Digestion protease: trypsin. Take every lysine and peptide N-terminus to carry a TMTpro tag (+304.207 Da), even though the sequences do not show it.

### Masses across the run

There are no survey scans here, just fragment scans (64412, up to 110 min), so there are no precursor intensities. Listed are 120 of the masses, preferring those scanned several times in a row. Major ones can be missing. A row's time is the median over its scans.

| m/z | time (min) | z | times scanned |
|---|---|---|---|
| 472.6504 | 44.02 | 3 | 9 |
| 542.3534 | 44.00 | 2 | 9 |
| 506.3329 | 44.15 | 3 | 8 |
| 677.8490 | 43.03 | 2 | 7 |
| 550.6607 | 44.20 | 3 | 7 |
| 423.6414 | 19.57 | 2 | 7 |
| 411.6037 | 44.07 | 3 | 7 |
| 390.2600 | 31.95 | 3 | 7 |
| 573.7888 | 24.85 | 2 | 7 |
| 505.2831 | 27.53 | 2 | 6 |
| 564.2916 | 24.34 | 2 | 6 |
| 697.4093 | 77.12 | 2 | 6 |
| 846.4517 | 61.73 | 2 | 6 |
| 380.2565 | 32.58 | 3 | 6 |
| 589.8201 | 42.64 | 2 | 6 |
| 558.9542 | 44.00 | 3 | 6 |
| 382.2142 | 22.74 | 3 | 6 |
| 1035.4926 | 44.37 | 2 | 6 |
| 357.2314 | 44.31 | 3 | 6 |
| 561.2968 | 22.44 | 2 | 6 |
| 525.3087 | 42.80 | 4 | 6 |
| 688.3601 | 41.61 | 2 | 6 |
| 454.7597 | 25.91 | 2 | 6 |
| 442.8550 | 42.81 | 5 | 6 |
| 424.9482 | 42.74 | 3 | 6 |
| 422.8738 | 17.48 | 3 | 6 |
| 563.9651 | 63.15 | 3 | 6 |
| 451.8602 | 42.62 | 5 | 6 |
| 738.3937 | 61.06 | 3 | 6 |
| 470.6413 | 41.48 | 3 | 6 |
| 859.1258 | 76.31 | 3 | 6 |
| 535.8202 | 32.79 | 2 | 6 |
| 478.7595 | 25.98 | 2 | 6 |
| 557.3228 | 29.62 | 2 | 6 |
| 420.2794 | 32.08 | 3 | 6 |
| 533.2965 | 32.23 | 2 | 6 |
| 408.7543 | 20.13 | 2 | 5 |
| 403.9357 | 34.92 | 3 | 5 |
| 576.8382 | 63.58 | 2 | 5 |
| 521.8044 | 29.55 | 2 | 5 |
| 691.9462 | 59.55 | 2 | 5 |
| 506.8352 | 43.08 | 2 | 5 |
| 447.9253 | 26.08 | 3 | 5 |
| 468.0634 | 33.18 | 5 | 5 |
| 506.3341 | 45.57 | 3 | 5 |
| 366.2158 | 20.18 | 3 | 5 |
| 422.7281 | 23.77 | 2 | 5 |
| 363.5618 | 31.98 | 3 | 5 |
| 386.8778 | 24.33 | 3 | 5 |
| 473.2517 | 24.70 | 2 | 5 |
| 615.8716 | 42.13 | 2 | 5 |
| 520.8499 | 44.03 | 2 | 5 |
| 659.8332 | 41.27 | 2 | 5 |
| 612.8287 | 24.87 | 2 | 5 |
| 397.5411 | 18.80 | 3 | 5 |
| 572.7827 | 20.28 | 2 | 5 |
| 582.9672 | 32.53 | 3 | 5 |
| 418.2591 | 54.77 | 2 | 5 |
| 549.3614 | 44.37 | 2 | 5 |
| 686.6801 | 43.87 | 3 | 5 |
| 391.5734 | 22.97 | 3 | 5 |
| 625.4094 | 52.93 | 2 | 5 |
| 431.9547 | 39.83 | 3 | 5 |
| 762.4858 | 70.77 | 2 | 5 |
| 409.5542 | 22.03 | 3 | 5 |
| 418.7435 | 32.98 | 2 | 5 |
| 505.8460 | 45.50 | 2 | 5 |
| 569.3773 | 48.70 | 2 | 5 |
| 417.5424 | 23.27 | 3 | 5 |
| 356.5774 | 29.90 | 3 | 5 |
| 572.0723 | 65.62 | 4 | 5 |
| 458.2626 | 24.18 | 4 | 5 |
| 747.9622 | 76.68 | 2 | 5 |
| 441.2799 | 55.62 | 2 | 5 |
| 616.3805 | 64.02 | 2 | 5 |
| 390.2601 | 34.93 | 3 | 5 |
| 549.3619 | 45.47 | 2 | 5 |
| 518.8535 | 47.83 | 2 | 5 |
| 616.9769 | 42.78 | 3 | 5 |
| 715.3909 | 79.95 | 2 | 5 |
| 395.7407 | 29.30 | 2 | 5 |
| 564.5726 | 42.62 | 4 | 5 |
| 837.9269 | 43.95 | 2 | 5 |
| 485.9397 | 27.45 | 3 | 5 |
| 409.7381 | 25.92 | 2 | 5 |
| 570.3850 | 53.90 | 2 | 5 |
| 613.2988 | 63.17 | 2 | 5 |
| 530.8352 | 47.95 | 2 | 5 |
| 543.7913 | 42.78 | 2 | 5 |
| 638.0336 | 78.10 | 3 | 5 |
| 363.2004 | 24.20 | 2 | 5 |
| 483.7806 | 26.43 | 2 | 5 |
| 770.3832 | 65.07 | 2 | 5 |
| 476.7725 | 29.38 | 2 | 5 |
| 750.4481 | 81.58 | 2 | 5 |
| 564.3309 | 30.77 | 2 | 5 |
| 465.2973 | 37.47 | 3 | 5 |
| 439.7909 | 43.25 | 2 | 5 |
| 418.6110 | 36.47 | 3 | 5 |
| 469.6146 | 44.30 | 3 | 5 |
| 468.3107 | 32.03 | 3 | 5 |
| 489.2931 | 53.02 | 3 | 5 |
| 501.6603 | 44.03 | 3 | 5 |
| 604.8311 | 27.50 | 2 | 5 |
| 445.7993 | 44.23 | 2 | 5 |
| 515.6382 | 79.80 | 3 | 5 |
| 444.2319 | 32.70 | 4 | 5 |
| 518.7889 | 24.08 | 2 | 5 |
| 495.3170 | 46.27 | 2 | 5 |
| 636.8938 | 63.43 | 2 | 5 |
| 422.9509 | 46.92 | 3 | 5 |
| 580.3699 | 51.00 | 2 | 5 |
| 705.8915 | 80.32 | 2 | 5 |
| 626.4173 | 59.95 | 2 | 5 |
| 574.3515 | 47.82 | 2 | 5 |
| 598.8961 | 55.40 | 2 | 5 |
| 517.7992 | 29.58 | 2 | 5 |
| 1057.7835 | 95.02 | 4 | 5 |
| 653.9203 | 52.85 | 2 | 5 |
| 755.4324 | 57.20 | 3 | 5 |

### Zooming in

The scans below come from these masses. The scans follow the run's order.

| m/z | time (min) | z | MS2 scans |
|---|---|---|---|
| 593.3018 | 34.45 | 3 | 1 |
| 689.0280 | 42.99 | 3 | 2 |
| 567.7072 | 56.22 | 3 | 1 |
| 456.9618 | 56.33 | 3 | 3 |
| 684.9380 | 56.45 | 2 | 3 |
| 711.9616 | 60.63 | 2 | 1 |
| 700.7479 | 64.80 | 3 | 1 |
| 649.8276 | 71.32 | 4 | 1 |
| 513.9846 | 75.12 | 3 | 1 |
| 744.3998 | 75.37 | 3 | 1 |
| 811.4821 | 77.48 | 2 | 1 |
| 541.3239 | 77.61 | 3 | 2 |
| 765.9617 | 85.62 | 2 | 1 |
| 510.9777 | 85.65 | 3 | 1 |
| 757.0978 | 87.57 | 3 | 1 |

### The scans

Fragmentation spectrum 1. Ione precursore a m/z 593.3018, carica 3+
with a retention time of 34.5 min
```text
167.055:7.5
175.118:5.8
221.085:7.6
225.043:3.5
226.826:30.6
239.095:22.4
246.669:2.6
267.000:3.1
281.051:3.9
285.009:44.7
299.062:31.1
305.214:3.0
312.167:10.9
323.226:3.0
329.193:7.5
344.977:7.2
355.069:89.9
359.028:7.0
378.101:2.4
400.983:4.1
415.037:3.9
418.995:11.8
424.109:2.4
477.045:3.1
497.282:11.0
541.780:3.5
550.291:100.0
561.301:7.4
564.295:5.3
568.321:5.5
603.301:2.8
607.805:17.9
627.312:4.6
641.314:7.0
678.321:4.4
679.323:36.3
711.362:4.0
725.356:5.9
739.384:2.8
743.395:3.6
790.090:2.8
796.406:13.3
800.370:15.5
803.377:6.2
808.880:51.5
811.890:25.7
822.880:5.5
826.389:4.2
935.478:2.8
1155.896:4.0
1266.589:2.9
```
Putative IDs:
  GSDDFRGGNAPAPGR	confident, 99%
Fragment ions:
* 175.118 = y1
* 305.214 = intact tag
* 312.167 = y3-NH3
* 329.193 = y3
* 497.282 = y5
* 541.780 = y11-NH3^2
* 550.291 = y11^2
* 564.295 = b3
* 568.321 = y6
* 607.805 = y12^2
* 641.314 = b10^2
* 679.323 = b4
* 725.356 = b12^2
* 739.384 = y8
* 796.406 = y9
* 826.389 = b5
* 935.478 = y10-NH3

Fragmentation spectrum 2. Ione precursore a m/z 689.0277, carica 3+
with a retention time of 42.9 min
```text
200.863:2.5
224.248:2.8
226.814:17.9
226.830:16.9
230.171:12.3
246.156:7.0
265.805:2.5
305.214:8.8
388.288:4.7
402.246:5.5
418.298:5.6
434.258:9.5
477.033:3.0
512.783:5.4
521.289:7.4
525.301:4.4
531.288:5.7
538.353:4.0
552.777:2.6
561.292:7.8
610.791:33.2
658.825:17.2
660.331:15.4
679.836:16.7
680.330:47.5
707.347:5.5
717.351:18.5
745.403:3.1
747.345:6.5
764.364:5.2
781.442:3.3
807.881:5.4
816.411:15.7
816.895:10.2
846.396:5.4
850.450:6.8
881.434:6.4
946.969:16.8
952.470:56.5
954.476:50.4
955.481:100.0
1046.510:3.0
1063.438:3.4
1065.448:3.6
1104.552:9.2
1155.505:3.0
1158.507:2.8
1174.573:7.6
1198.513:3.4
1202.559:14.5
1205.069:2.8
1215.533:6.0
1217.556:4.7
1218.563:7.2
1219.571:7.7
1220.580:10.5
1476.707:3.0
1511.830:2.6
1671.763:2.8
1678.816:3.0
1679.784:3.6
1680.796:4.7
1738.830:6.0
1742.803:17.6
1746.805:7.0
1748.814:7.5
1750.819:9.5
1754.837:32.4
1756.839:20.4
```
Putative IDs:
  ESLSERDYENSK	fairly confident, 90%
Fragment ions:
* 305.214 = intact tag
* 434.258 = b1
* 521.289 = b2
* 538.353 = y2
* 552.777 = b7-NH3^2
* 561.292 = b7^2
* 707.347 = b9^2
* 764.364 = b10^2
* 781.442 = y4
* 807.881 = b11^2
* 816.411 = y11^2
* 850.450 = b5
* 1104.552 = b7-NH3

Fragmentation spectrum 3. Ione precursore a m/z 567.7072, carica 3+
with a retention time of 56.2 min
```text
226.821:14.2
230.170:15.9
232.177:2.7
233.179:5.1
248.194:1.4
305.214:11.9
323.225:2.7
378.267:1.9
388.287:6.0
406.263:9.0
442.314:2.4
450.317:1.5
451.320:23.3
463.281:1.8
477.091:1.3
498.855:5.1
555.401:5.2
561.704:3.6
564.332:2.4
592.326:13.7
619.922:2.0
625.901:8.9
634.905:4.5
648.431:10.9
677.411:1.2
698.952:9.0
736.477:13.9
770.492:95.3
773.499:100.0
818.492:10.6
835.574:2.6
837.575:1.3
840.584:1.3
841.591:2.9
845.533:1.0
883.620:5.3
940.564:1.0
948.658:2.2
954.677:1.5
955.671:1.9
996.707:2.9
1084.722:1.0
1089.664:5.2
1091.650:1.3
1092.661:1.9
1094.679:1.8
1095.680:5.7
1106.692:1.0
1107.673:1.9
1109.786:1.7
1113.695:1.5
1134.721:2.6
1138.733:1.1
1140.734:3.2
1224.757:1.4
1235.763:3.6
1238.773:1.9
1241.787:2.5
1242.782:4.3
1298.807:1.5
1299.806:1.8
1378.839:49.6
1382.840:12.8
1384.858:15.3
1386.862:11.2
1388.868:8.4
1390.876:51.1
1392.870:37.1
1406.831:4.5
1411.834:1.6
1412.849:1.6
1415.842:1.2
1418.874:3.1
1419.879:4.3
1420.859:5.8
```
Putative IDs:
  TGELLKK	tentative, 50%
  TGEILKK	tentative, 50%
The I/L forms fit the peaks equally well.
Fragment ions under the best match:
* 305.214 = intact tag
* 378.267 = a1
* 406.263 = b1
* 442.314 = y2^2
* 451.320 = y1
* 463.281 = b2
* 498.855 = y3^2
* 555.401 = y4^2
* 561.704 = prec-H2O^3
* 564.332 = a3
* 592.326 = b3
* 619.922 = y5^2
* 625.901 = b6^2
* 648.431 = y6^2
* 818.492 = b5
* 883.620 = y2
* 996.707 = y3
* 1109.786 = y4

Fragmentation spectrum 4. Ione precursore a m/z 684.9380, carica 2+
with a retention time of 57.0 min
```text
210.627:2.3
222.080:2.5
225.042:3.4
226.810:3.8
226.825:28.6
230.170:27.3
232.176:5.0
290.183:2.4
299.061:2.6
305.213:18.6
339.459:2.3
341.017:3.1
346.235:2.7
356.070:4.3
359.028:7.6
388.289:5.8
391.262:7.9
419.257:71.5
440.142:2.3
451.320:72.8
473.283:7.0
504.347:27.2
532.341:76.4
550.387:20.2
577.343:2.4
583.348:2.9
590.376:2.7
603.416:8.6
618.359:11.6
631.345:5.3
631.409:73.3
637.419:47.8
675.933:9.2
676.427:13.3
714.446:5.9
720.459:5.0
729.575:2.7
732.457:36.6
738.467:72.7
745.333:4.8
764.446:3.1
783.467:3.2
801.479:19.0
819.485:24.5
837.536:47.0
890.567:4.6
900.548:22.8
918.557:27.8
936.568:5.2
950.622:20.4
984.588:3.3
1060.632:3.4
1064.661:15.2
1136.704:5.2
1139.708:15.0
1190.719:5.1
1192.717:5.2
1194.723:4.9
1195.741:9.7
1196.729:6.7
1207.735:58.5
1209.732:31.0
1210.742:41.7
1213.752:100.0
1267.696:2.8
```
Putative IDs:
  NIVTSVK	confident, 99%
Fragment ions:
* 305.213 = intact tag
* 391.262 = a1
* 419.257 = b1
* 451.320 = y1
* 504.347 = a2
* 532.341 = b2
* 550.387 = y2
* 603.416 = a3
* 631.409 = b3
* 637.419 = y3
* 675.933 = prec-H2O^2
* 676.427 = prec-NH3^2
* 714.446 = b4-H2O
* 720.459 = y4-H2O
* 732.457 = b4
* 738.467 = y4
* 801.479 = b5-H2O
* 819.485 = b5
* 837.536 = y5
* 890.567 = a6
* 900.548 = b6-H2O
* 918.557 = b6
* 950.622 = y6

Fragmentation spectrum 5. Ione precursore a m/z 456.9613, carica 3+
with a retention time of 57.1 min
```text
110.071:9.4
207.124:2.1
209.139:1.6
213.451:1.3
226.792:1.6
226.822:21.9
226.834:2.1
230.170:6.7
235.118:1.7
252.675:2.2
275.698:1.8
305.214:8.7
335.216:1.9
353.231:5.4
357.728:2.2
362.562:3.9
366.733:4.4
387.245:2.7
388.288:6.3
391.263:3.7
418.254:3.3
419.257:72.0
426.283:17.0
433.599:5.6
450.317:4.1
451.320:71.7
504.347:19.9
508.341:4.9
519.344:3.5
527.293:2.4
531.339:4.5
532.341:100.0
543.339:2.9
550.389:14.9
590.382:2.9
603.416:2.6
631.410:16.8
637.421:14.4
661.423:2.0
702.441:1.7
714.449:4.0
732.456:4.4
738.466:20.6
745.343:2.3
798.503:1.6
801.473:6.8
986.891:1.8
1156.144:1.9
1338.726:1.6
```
Same neutral mass as scan 4, at another charge and at about the same time. Recurring here: that scan's b1, b2, b3, b4, y1, y2, y3 and y4.
Putative IDs:
  NIVTSVK	confident, 99%
Fragment ions:
* 275.698 = y2^2
* 305.214 = intact tag
* 391.263 = a1
* 419.257 = b1
* 451.320 = y1
* 504.347 = a2
* 532.341 = b2
* 550.389 = y2
* 603.416 = a3
* 631.410 = b3
* 637.421 = y3
* 714.449 = b4-H2O
* 732.456 = b4
* 738.466 = y4
* 801.473 = b5-H2O

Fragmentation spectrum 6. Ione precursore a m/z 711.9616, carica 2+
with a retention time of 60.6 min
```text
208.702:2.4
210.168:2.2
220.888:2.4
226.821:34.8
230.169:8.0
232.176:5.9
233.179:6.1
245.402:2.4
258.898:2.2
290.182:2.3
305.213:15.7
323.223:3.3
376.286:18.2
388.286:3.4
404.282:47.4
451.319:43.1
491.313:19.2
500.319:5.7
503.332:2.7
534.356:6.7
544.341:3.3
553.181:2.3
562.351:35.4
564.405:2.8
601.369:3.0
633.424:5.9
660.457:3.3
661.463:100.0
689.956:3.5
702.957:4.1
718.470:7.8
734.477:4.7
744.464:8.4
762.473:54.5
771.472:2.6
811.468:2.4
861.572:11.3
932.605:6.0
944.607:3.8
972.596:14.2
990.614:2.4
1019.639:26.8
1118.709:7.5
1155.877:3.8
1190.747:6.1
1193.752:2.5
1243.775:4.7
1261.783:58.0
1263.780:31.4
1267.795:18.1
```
Putative IDs:
  VSAVTPIK	confident, 99%
Fragment ions:
* 305.213 = intact tag
* 376.286 = a1
* 404.282 = b1
* 451.319 = y1
* 491.313 = b2
* 534.356 = a3
* 544.341 = b3-H2O
* 562.351 = b3
* 564.405 = y2
* 661.463 = y3
* 702.957 = prec-H2O^2
* 744.464 = b5-H2O
* 762.473 = b5
* 861.572 = y5
* 932.605 = y6
* 944.607 = a7
* 972.596 = b7
* 1019.639 = y7

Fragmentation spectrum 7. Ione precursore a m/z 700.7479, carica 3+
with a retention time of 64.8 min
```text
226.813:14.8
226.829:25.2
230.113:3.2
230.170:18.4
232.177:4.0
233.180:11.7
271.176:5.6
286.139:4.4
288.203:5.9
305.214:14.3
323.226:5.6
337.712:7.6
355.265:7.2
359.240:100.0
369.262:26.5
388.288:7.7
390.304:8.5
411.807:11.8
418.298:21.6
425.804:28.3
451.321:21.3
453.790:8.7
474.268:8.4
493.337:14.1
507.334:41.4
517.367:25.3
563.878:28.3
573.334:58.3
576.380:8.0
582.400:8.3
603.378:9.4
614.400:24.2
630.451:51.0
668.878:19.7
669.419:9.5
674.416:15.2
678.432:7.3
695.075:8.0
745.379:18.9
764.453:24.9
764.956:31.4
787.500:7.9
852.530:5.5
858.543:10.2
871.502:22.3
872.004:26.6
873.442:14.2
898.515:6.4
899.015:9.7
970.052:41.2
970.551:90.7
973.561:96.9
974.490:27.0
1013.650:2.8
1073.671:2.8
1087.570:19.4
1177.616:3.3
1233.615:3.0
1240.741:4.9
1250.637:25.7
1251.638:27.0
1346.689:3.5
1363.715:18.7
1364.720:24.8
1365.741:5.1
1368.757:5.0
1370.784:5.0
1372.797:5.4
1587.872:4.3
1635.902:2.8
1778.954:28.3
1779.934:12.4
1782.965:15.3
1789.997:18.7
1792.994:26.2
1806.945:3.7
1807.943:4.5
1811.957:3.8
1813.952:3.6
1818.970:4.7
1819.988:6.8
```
Putative IDs:
  KIYLTQGDVDAIR	confident, 99%
Fragment ions:
* 271.176 = y2-NH3
* 286.139 = VDA internal
* 288.203 = y2
* 305.214 = intact tag
* 359.240 = y3
* 369.262 = b1^2
* 425.804 = b2^2
* 474.268 = y4
* 507.334 = b3^2
* 563.878 = b4^2
* 573.334 = y5
* 614.400 = b5^2
* 669.419 = b6-H2O^2
* 678.432 = b6^2
* 695.075 = prec-NH3^3
* 745.379 = y7
* 764.453 = b8^2
* 764.956 = b8^2 13C
* 871.502 = b10^2
* 872.004 = b10^2 13C
* 873.442 = y8
* 898.515 = b11-NH3^2
* 899.015 = b11-NH3^2 13C
* 974.490 = y9
* 1087.570 = y10
* 1233.615 = y11-NH3
* 1250.637 = y11
* 1251.638 = y11 13C
* 1346.689 = y12-NH3
* 1363.715 = y12
* 1364.720 = y12 13C

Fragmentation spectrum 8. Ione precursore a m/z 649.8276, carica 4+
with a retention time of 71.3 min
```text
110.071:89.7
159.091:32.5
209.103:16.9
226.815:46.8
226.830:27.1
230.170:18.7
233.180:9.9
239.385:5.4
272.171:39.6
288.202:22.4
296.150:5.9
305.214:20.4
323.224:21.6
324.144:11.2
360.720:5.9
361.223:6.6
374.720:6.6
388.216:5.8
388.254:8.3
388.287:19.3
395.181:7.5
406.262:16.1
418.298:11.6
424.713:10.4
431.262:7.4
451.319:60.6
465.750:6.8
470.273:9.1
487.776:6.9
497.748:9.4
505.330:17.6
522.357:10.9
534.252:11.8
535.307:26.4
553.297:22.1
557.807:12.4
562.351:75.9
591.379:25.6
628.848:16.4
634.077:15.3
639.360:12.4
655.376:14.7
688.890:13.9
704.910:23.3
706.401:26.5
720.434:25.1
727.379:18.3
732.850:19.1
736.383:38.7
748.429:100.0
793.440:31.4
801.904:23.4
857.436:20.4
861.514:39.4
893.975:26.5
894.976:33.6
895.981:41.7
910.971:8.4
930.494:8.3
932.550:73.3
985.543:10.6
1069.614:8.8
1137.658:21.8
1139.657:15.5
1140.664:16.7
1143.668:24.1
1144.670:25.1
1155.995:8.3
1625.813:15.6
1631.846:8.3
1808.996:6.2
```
Putative IDs:
  TVGWIAHWSEMHSDGM(ox)K	confident, 99%
Fragment ions:
* 110.071 = H immonium
* 159.091 = W immonium
* 209.103 = AH internal
* 296.150 = HW-CO internal
* 305.214 = intact tag
* 324.144 = HW internal
* 395.181 = AHW internal
* 406.262 = b1
* 451.319 = y1
* 465.750 = y6-CH4SO^2
* 497.748 = y6^2
* 505.330 = b2
* 535.307 = b7^2
* 562.351 = b3
* 591.379 = y3-CH4SO
* 655.376 = y3
* 706.401 = y4-CH4SO
* 720.434 = a4
* 727.379 = b10-H2O^2
* 736.383 = b10^2
* 748.429 = b4
* 793.440 = y5-CH4SO
* 801.904 = b11^2
* 857.436 = y5
* 861.514 = b5
* 930.494 = y6-CH4SO
* 932.550 = b6
* 1069.614 = b7

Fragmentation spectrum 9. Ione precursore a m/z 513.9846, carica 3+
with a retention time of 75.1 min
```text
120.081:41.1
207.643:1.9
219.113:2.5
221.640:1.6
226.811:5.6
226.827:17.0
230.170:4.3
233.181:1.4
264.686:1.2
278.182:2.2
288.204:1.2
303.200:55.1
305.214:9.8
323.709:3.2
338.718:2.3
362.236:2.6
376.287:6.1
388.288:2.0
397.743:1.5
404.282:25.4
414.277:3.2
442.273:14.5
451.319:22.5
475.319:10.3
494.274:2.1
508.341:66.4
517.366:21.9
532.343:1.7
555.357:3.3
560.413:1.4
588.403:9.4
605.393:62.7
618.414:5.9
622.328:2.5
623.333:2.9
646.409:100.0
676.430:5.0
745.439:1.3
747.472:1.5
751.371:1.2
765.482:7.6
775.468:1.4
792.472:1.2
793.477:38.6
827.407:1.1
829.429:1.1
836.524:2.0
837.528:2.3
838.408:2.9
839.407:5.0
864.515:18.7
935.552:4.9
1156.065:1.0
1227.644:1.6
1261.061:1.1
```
Putative IDs:
  VLEFAAPGK	confident, 99%
Fragment ions:
* 120.081 = F immonium
* 219.113 = FA internal
* 303.200 = y3^2
* 305.214 = intact tag
* 338.718 = y4^2
* 376.287 = a1
* 404.282 = b1
* 451.319 = y1
* 508.341 = y2
* 517.366 = b2
* 605.393 = y3
* 618.414 = a3
* 646.409 = b3
* 676.430 = y4
* 747.472 = y5
* 765.482 = a4
* 775.468 = b4-H2O
* 793.477 = b4
* 836.524 = a5
* 864.515 = b5
* 935.552 = b6
Apparently also in the isolation window: GLLLSENGYLR (3+, m/z 513.63): y2 288.204, b2 475.319, b3 588.403, y5 622.328, y6 751.371, y7 838.408

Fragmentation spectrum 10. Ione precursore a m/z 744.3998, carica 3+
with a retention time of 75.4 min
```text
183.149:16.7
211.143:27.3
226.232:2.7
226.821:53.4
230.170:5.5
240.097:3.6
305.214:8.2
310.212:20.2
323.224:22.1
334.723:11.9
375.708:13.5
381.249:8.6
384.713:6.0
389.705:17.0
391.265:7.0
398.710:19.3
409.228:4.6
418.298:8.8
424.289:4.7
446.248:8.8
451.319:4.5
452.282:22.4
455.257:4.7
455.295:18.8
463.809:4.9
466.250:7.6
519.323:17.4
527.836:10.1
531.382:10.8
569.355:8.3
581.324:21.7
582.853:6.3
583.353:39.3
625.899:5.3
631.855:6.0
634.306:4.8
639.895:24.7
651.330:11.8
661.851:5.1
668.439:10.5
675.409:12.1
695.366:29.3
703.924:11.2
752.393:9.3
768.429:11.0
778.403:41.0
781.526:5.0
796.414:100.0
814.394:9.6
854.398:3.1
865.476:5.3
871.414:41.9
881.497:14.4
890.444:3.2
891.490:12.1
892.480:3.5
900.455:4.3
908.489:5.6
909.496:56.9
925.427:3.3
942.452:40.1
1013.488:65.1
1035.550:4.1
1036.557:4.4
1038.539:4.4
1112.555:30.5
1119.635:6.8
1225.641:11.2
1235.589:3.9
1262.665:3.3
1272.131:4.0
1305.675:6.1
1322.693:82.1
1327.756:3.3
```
Putative IDs:
  FENTIPLVAAGYNAGPHR	confident, 99%
Fragment ions:
* 183.149 = IP-CO internal
* 211.143 = IP internal
* 305.214 = intact tag
* 310.212 = PLV internal
* 381.249 = PLVA internal
* 409.228 = y3
* 424.289 = a1
* 452.282 = b1
* 466.250 = y4
* 581.324 = b2
* 634.306 = y6-NH3
* 651.330 = y6
* 661.851 = y13^2
* 695.366 = b3
* 778.403 = b4-H2O
* 796.414 = b4
* 814.394 = y7
* 871.414 = y8
* 881.497 = a5
* 891.490 = b5-H2O
* 909.496 = b5
* 925.427 = y9-NH3
* 942.452 = y9
* 1013.488 = y10
* 1112.555 = y11
* 1119.635 = b7
* 1225.641 = y12
* 1305.675 = y13-NH3
* 1322.693 = y13

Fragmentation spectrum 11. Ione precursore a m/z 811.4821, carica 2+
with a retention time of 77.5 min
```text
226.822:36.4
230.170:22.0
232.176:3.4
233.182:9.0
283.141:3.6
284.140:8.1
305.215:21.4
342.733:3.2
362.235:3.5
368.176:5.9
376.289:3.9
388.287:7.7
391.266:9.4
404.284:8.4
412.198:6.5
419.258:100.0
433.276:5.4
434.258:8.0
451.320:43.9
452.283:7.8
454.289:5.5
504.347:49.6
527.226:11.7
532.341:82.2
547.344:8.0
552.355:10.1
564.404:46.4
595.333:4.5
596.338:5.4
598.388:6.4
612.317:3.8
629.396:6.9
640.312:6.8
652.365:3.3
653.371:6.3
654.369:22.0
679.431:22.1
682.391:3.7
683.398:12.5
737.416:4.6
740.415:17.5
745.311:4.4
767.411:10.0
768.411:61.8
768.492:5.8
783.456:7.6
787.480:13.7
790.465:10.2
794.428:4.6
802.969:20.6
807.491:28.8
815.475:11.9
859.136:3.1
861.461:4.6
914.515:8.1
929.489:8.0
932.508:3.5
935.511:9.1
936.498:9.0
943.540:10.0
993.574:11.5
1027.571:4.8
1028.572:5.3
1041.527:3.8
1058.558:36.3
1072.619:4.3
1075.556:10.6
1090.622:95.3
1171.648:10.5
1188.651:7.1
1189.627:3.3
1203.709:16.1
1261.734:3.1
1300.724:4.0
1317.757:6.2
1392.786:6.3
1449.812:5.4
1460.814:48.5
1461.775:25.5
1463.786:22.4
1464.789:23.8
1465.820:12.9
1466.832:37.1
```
Putative IDs:
  NLPWQDLK	confident, 99%
Fragment ions:
* 284.140 = PW internal
* 305.215 = intact tag
* 391.266 = a1
* 412.198 = PWQ internal
* 419.258 = b1
* 451.320 = y1
* 504.347 = a2
* 527.226 = PWQD internal
* 532.341 = b2
* 564.404 = y2
* 629.396 = b3
* 640.312 = PWQDL internal
* 679.431 = y3
* 787.480 = a4
* 790.465 = y4-NH3
* 802.969 = prec-NH3^2
* 807.491 = y4
* 815.475 = b4
* 943.540 = b5
* 993.574 = y5
* 1041.527 = b6-NH3
* 1058.558 = b6
* 1072.619 = y6-H2O
* 1090.622 = y6
* 1171.648 = b7
* 1203.709 = y7

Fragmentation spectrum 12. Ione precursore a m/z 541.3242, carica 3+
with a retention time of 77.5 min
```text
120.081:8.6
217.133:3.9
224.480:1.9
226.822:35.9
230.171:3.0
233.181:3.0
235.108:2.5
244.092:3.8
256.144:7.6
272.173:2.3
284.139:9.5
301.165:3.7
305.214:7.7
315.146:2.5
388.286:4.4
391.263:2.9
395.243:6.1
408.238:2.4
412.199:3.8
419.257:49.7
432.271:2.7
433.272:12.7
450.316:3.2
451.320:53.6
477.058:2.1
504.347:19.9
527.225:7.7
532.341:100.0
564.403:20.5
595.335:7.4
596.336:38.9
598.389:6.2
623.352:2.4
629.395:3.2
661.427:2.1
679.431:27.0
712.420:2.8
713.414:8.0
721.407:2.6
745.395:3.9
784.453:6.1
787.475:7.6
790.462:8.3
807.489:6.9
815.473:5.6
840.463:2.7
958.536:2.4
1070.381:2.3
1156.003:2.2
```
The same neutral mass as scan 11, at another charge and at about the same time. The peaks in common include that scan's b1, b2, b3, b4, y1, y2, y3 and y4.
Putative IDs:
  NLPWQDLK	confident, 99%
Fragment ions:
* 244.092 = QD internal
* 256.144 = PW-CO internal
* 284.139 = PW internal
* 305.214 = intact tag
* 315.146 = WQ internal
* 391.263 = a1
* 395.243 = y4-H2O^2
* 412.199 = PWQ internal
* 419.257 = b1
* 451.320 = y1
* 504.347 = a2
* 527.225 = PWQD internal
* 532.341 = b2
* 564.403 = y2
* 629.395 = b3
* 661.427 = y3-H2O
* 679.431 = y3
* 787.475 = a4
* 790.462 = y4-NH3
* 807.489 = y4
* 815.473 = b4
Apparently also in the isolation window: GAYPFADFK (3+, m/z 541.97): b2 433.272, b3 596.336, y2 598.389, y3 713.414, y4 784.453, b5 840.463

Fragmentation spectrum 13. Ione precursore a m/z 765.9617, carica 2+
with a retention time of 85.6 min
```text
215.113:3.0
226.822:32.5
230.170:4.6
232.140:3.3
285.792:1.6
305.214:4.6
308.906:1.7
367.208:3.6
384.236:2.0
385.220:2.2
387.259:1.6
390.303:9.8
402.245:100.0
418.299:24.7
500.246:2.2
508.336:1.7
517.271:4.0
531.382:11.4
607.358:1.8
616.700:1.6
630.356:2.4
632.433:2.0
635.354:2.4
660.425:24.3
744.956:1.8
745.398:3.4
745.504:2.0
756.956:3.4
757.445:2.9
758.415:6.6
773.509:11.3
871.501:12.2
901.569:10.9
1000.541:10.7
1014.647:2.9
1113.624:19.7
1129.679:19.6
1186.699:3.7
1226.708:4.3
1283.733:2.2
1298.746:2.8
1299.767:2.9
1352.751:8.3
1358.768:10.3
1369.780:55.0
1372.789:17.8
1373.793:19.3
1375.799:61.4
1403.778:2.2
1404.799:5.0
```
Putative IDs:
  LLEIQLDGLGR	confident, 99%
Fragment ions:
* 215.113 = y2-NH3
* 232.140 = y2
* 305.214 = intact tag
* 384.236 = y4-H2O
* 385.220 = y4-NH3
* 390.303 = a1
* 402.245 = y4
* 418.299 = b1
* 500.246 = y5-NH3
* 517.271 = y5
* 531.382 = b2
* 630.356 = y6
* 632.433 = a3
* 660.425 = b3
* 756.956 = prec-H2O^2
* 757.445 = prec-NH3^2
* 758.415 = y7
* 773.509 = b4
* 871.501 = y8
* 901.569 = b5
* 1000.541 = y9
* 1014.647 = b6
* 1113.624 = y10
* 1129.679 = b7
* 1186.699 = b8

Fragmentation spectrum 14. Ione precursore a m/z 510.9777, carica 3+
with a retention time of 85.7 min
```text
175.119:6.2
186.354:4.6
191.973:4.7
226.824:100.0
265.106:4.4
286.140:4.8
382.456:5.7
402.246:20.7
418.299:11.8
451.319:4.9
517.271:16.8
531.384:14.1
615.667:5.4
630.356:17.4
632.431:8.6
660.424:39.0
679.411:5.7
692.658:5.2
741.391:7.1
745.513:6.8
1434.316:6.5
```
Same neutral mass as scan 13, at another charge and at about the same time. The peaks in common include scan 13's b1, b2, b3, y4, y5 and y6.
Putative IDs:
  LLEIQLDGLGR	confident, 99%
Fragment ions:
* 175.119 = y1
* 286.140 = LDG internal
* 402.246 = y4
* 418.299 = b1
* 517.271 = y5
* 531.384 = b2
* 630.356 = y6
* 632.431 = a3
* 660.424 = b3
* 741.391 = y7-NH3

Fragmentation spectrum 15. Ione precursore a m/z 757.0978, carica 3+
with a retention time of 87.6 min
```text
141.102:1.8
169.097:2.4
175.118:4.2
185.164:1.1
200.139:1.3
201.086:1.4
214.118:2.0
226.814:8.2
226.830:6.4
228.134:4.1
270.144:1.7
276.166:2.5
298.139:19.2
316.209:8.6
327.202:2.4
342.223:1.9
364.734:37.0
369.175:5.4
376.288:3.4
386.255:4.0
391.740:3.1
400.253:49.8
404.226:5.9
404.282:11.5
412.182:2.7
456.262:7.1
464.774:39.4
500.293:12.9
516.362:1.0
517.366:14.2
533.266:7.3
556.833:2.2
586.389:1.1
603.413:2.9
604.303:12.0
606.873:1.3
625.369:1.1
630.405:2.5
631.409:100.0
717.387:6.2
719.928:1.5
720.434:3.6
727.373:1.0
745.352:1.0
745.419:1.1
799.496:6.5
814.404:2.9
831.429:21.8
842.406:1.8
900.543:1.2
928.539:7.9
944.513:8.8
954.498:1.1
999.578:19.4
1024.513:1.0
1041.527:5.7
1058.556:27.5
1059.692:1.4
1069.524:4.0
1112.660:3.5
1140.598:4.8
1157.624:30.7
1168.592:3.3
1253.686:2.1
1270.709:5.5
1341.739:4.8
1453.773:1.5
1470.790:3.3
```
Putative IDs:
  VINPAEAIVNLNLAEQTR	confident, 99%
Fragment ions:
* 141.102 = PA-CO internal
* 169.097 = PA internal
* 175.118 = y1
* 200.139 = IN-CO internal
* 201.086 = AE internal
* 214.118 = VN internal
* 228.134 = IN internal
* 276.166 = y2
* 298.139 = PAE internal
* 327.202 = IVN internal
* 369.175 = PAEA internal
* 376.288 = a1
* 404.226 = y3
* 404.282 = b1
* 412.182 = NPAE internal
* 517.366 = b2
* 533.266 = y4
* 603.413 = a3
* 604.303 = y5
* 631.409 = b3
* 717.387 = y6
* 799.496 = b5
* 814.404 = y7-NH3
* 831.429 = y7
* 900.543 = a6
* 928.539 = b6
* 944.513 = y8
* 999.578 = b7
* 1041.527 = y9-NH3
* 1058.556 = y9
* 1112.660 = b8
* 1140.598 = y10-NH3
* 1157.624 = y10
* 1253.686 = y11-NH3
* 1270.709 = y11
* 1341.739 = y12
* 1453.773 = y13-NH3
* 1470.790 = y13

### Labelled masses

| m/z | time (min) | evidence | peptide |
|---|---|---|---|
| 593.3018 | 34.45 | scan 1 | GSDDFRGGNAPAPGR |
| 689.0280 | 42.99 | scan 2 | ESLSERDYENSK |
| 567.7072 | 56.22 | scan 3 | TGELLKK (I or L uncertain) |
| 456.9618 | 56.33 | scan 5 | NIVTSVK |
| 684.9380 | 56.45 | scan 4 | NIVTSVK |
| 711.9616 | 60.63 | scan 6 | VSAVTPIK |
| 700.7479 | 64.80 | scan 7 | KIYLTQGDVDAIR |
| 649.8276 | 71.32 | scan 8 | TVGWIAHWSEMHSDGM(ox)K |
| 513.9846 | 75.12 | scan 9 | VLEFAAPGK |
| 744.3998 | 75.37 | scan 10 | FENTIPLVAAGYNAGPHR |
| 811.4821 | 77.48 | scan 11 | NLPWQDLK |
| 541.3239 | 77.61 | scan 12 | NLPWQDLK |
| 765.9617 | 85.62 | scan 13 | LLEIQLDGLGR |
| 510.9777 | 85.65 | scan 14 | LLEIQLDGLGR |
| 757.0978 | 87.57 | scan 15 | VINPAEAIVNLNLAEQTR |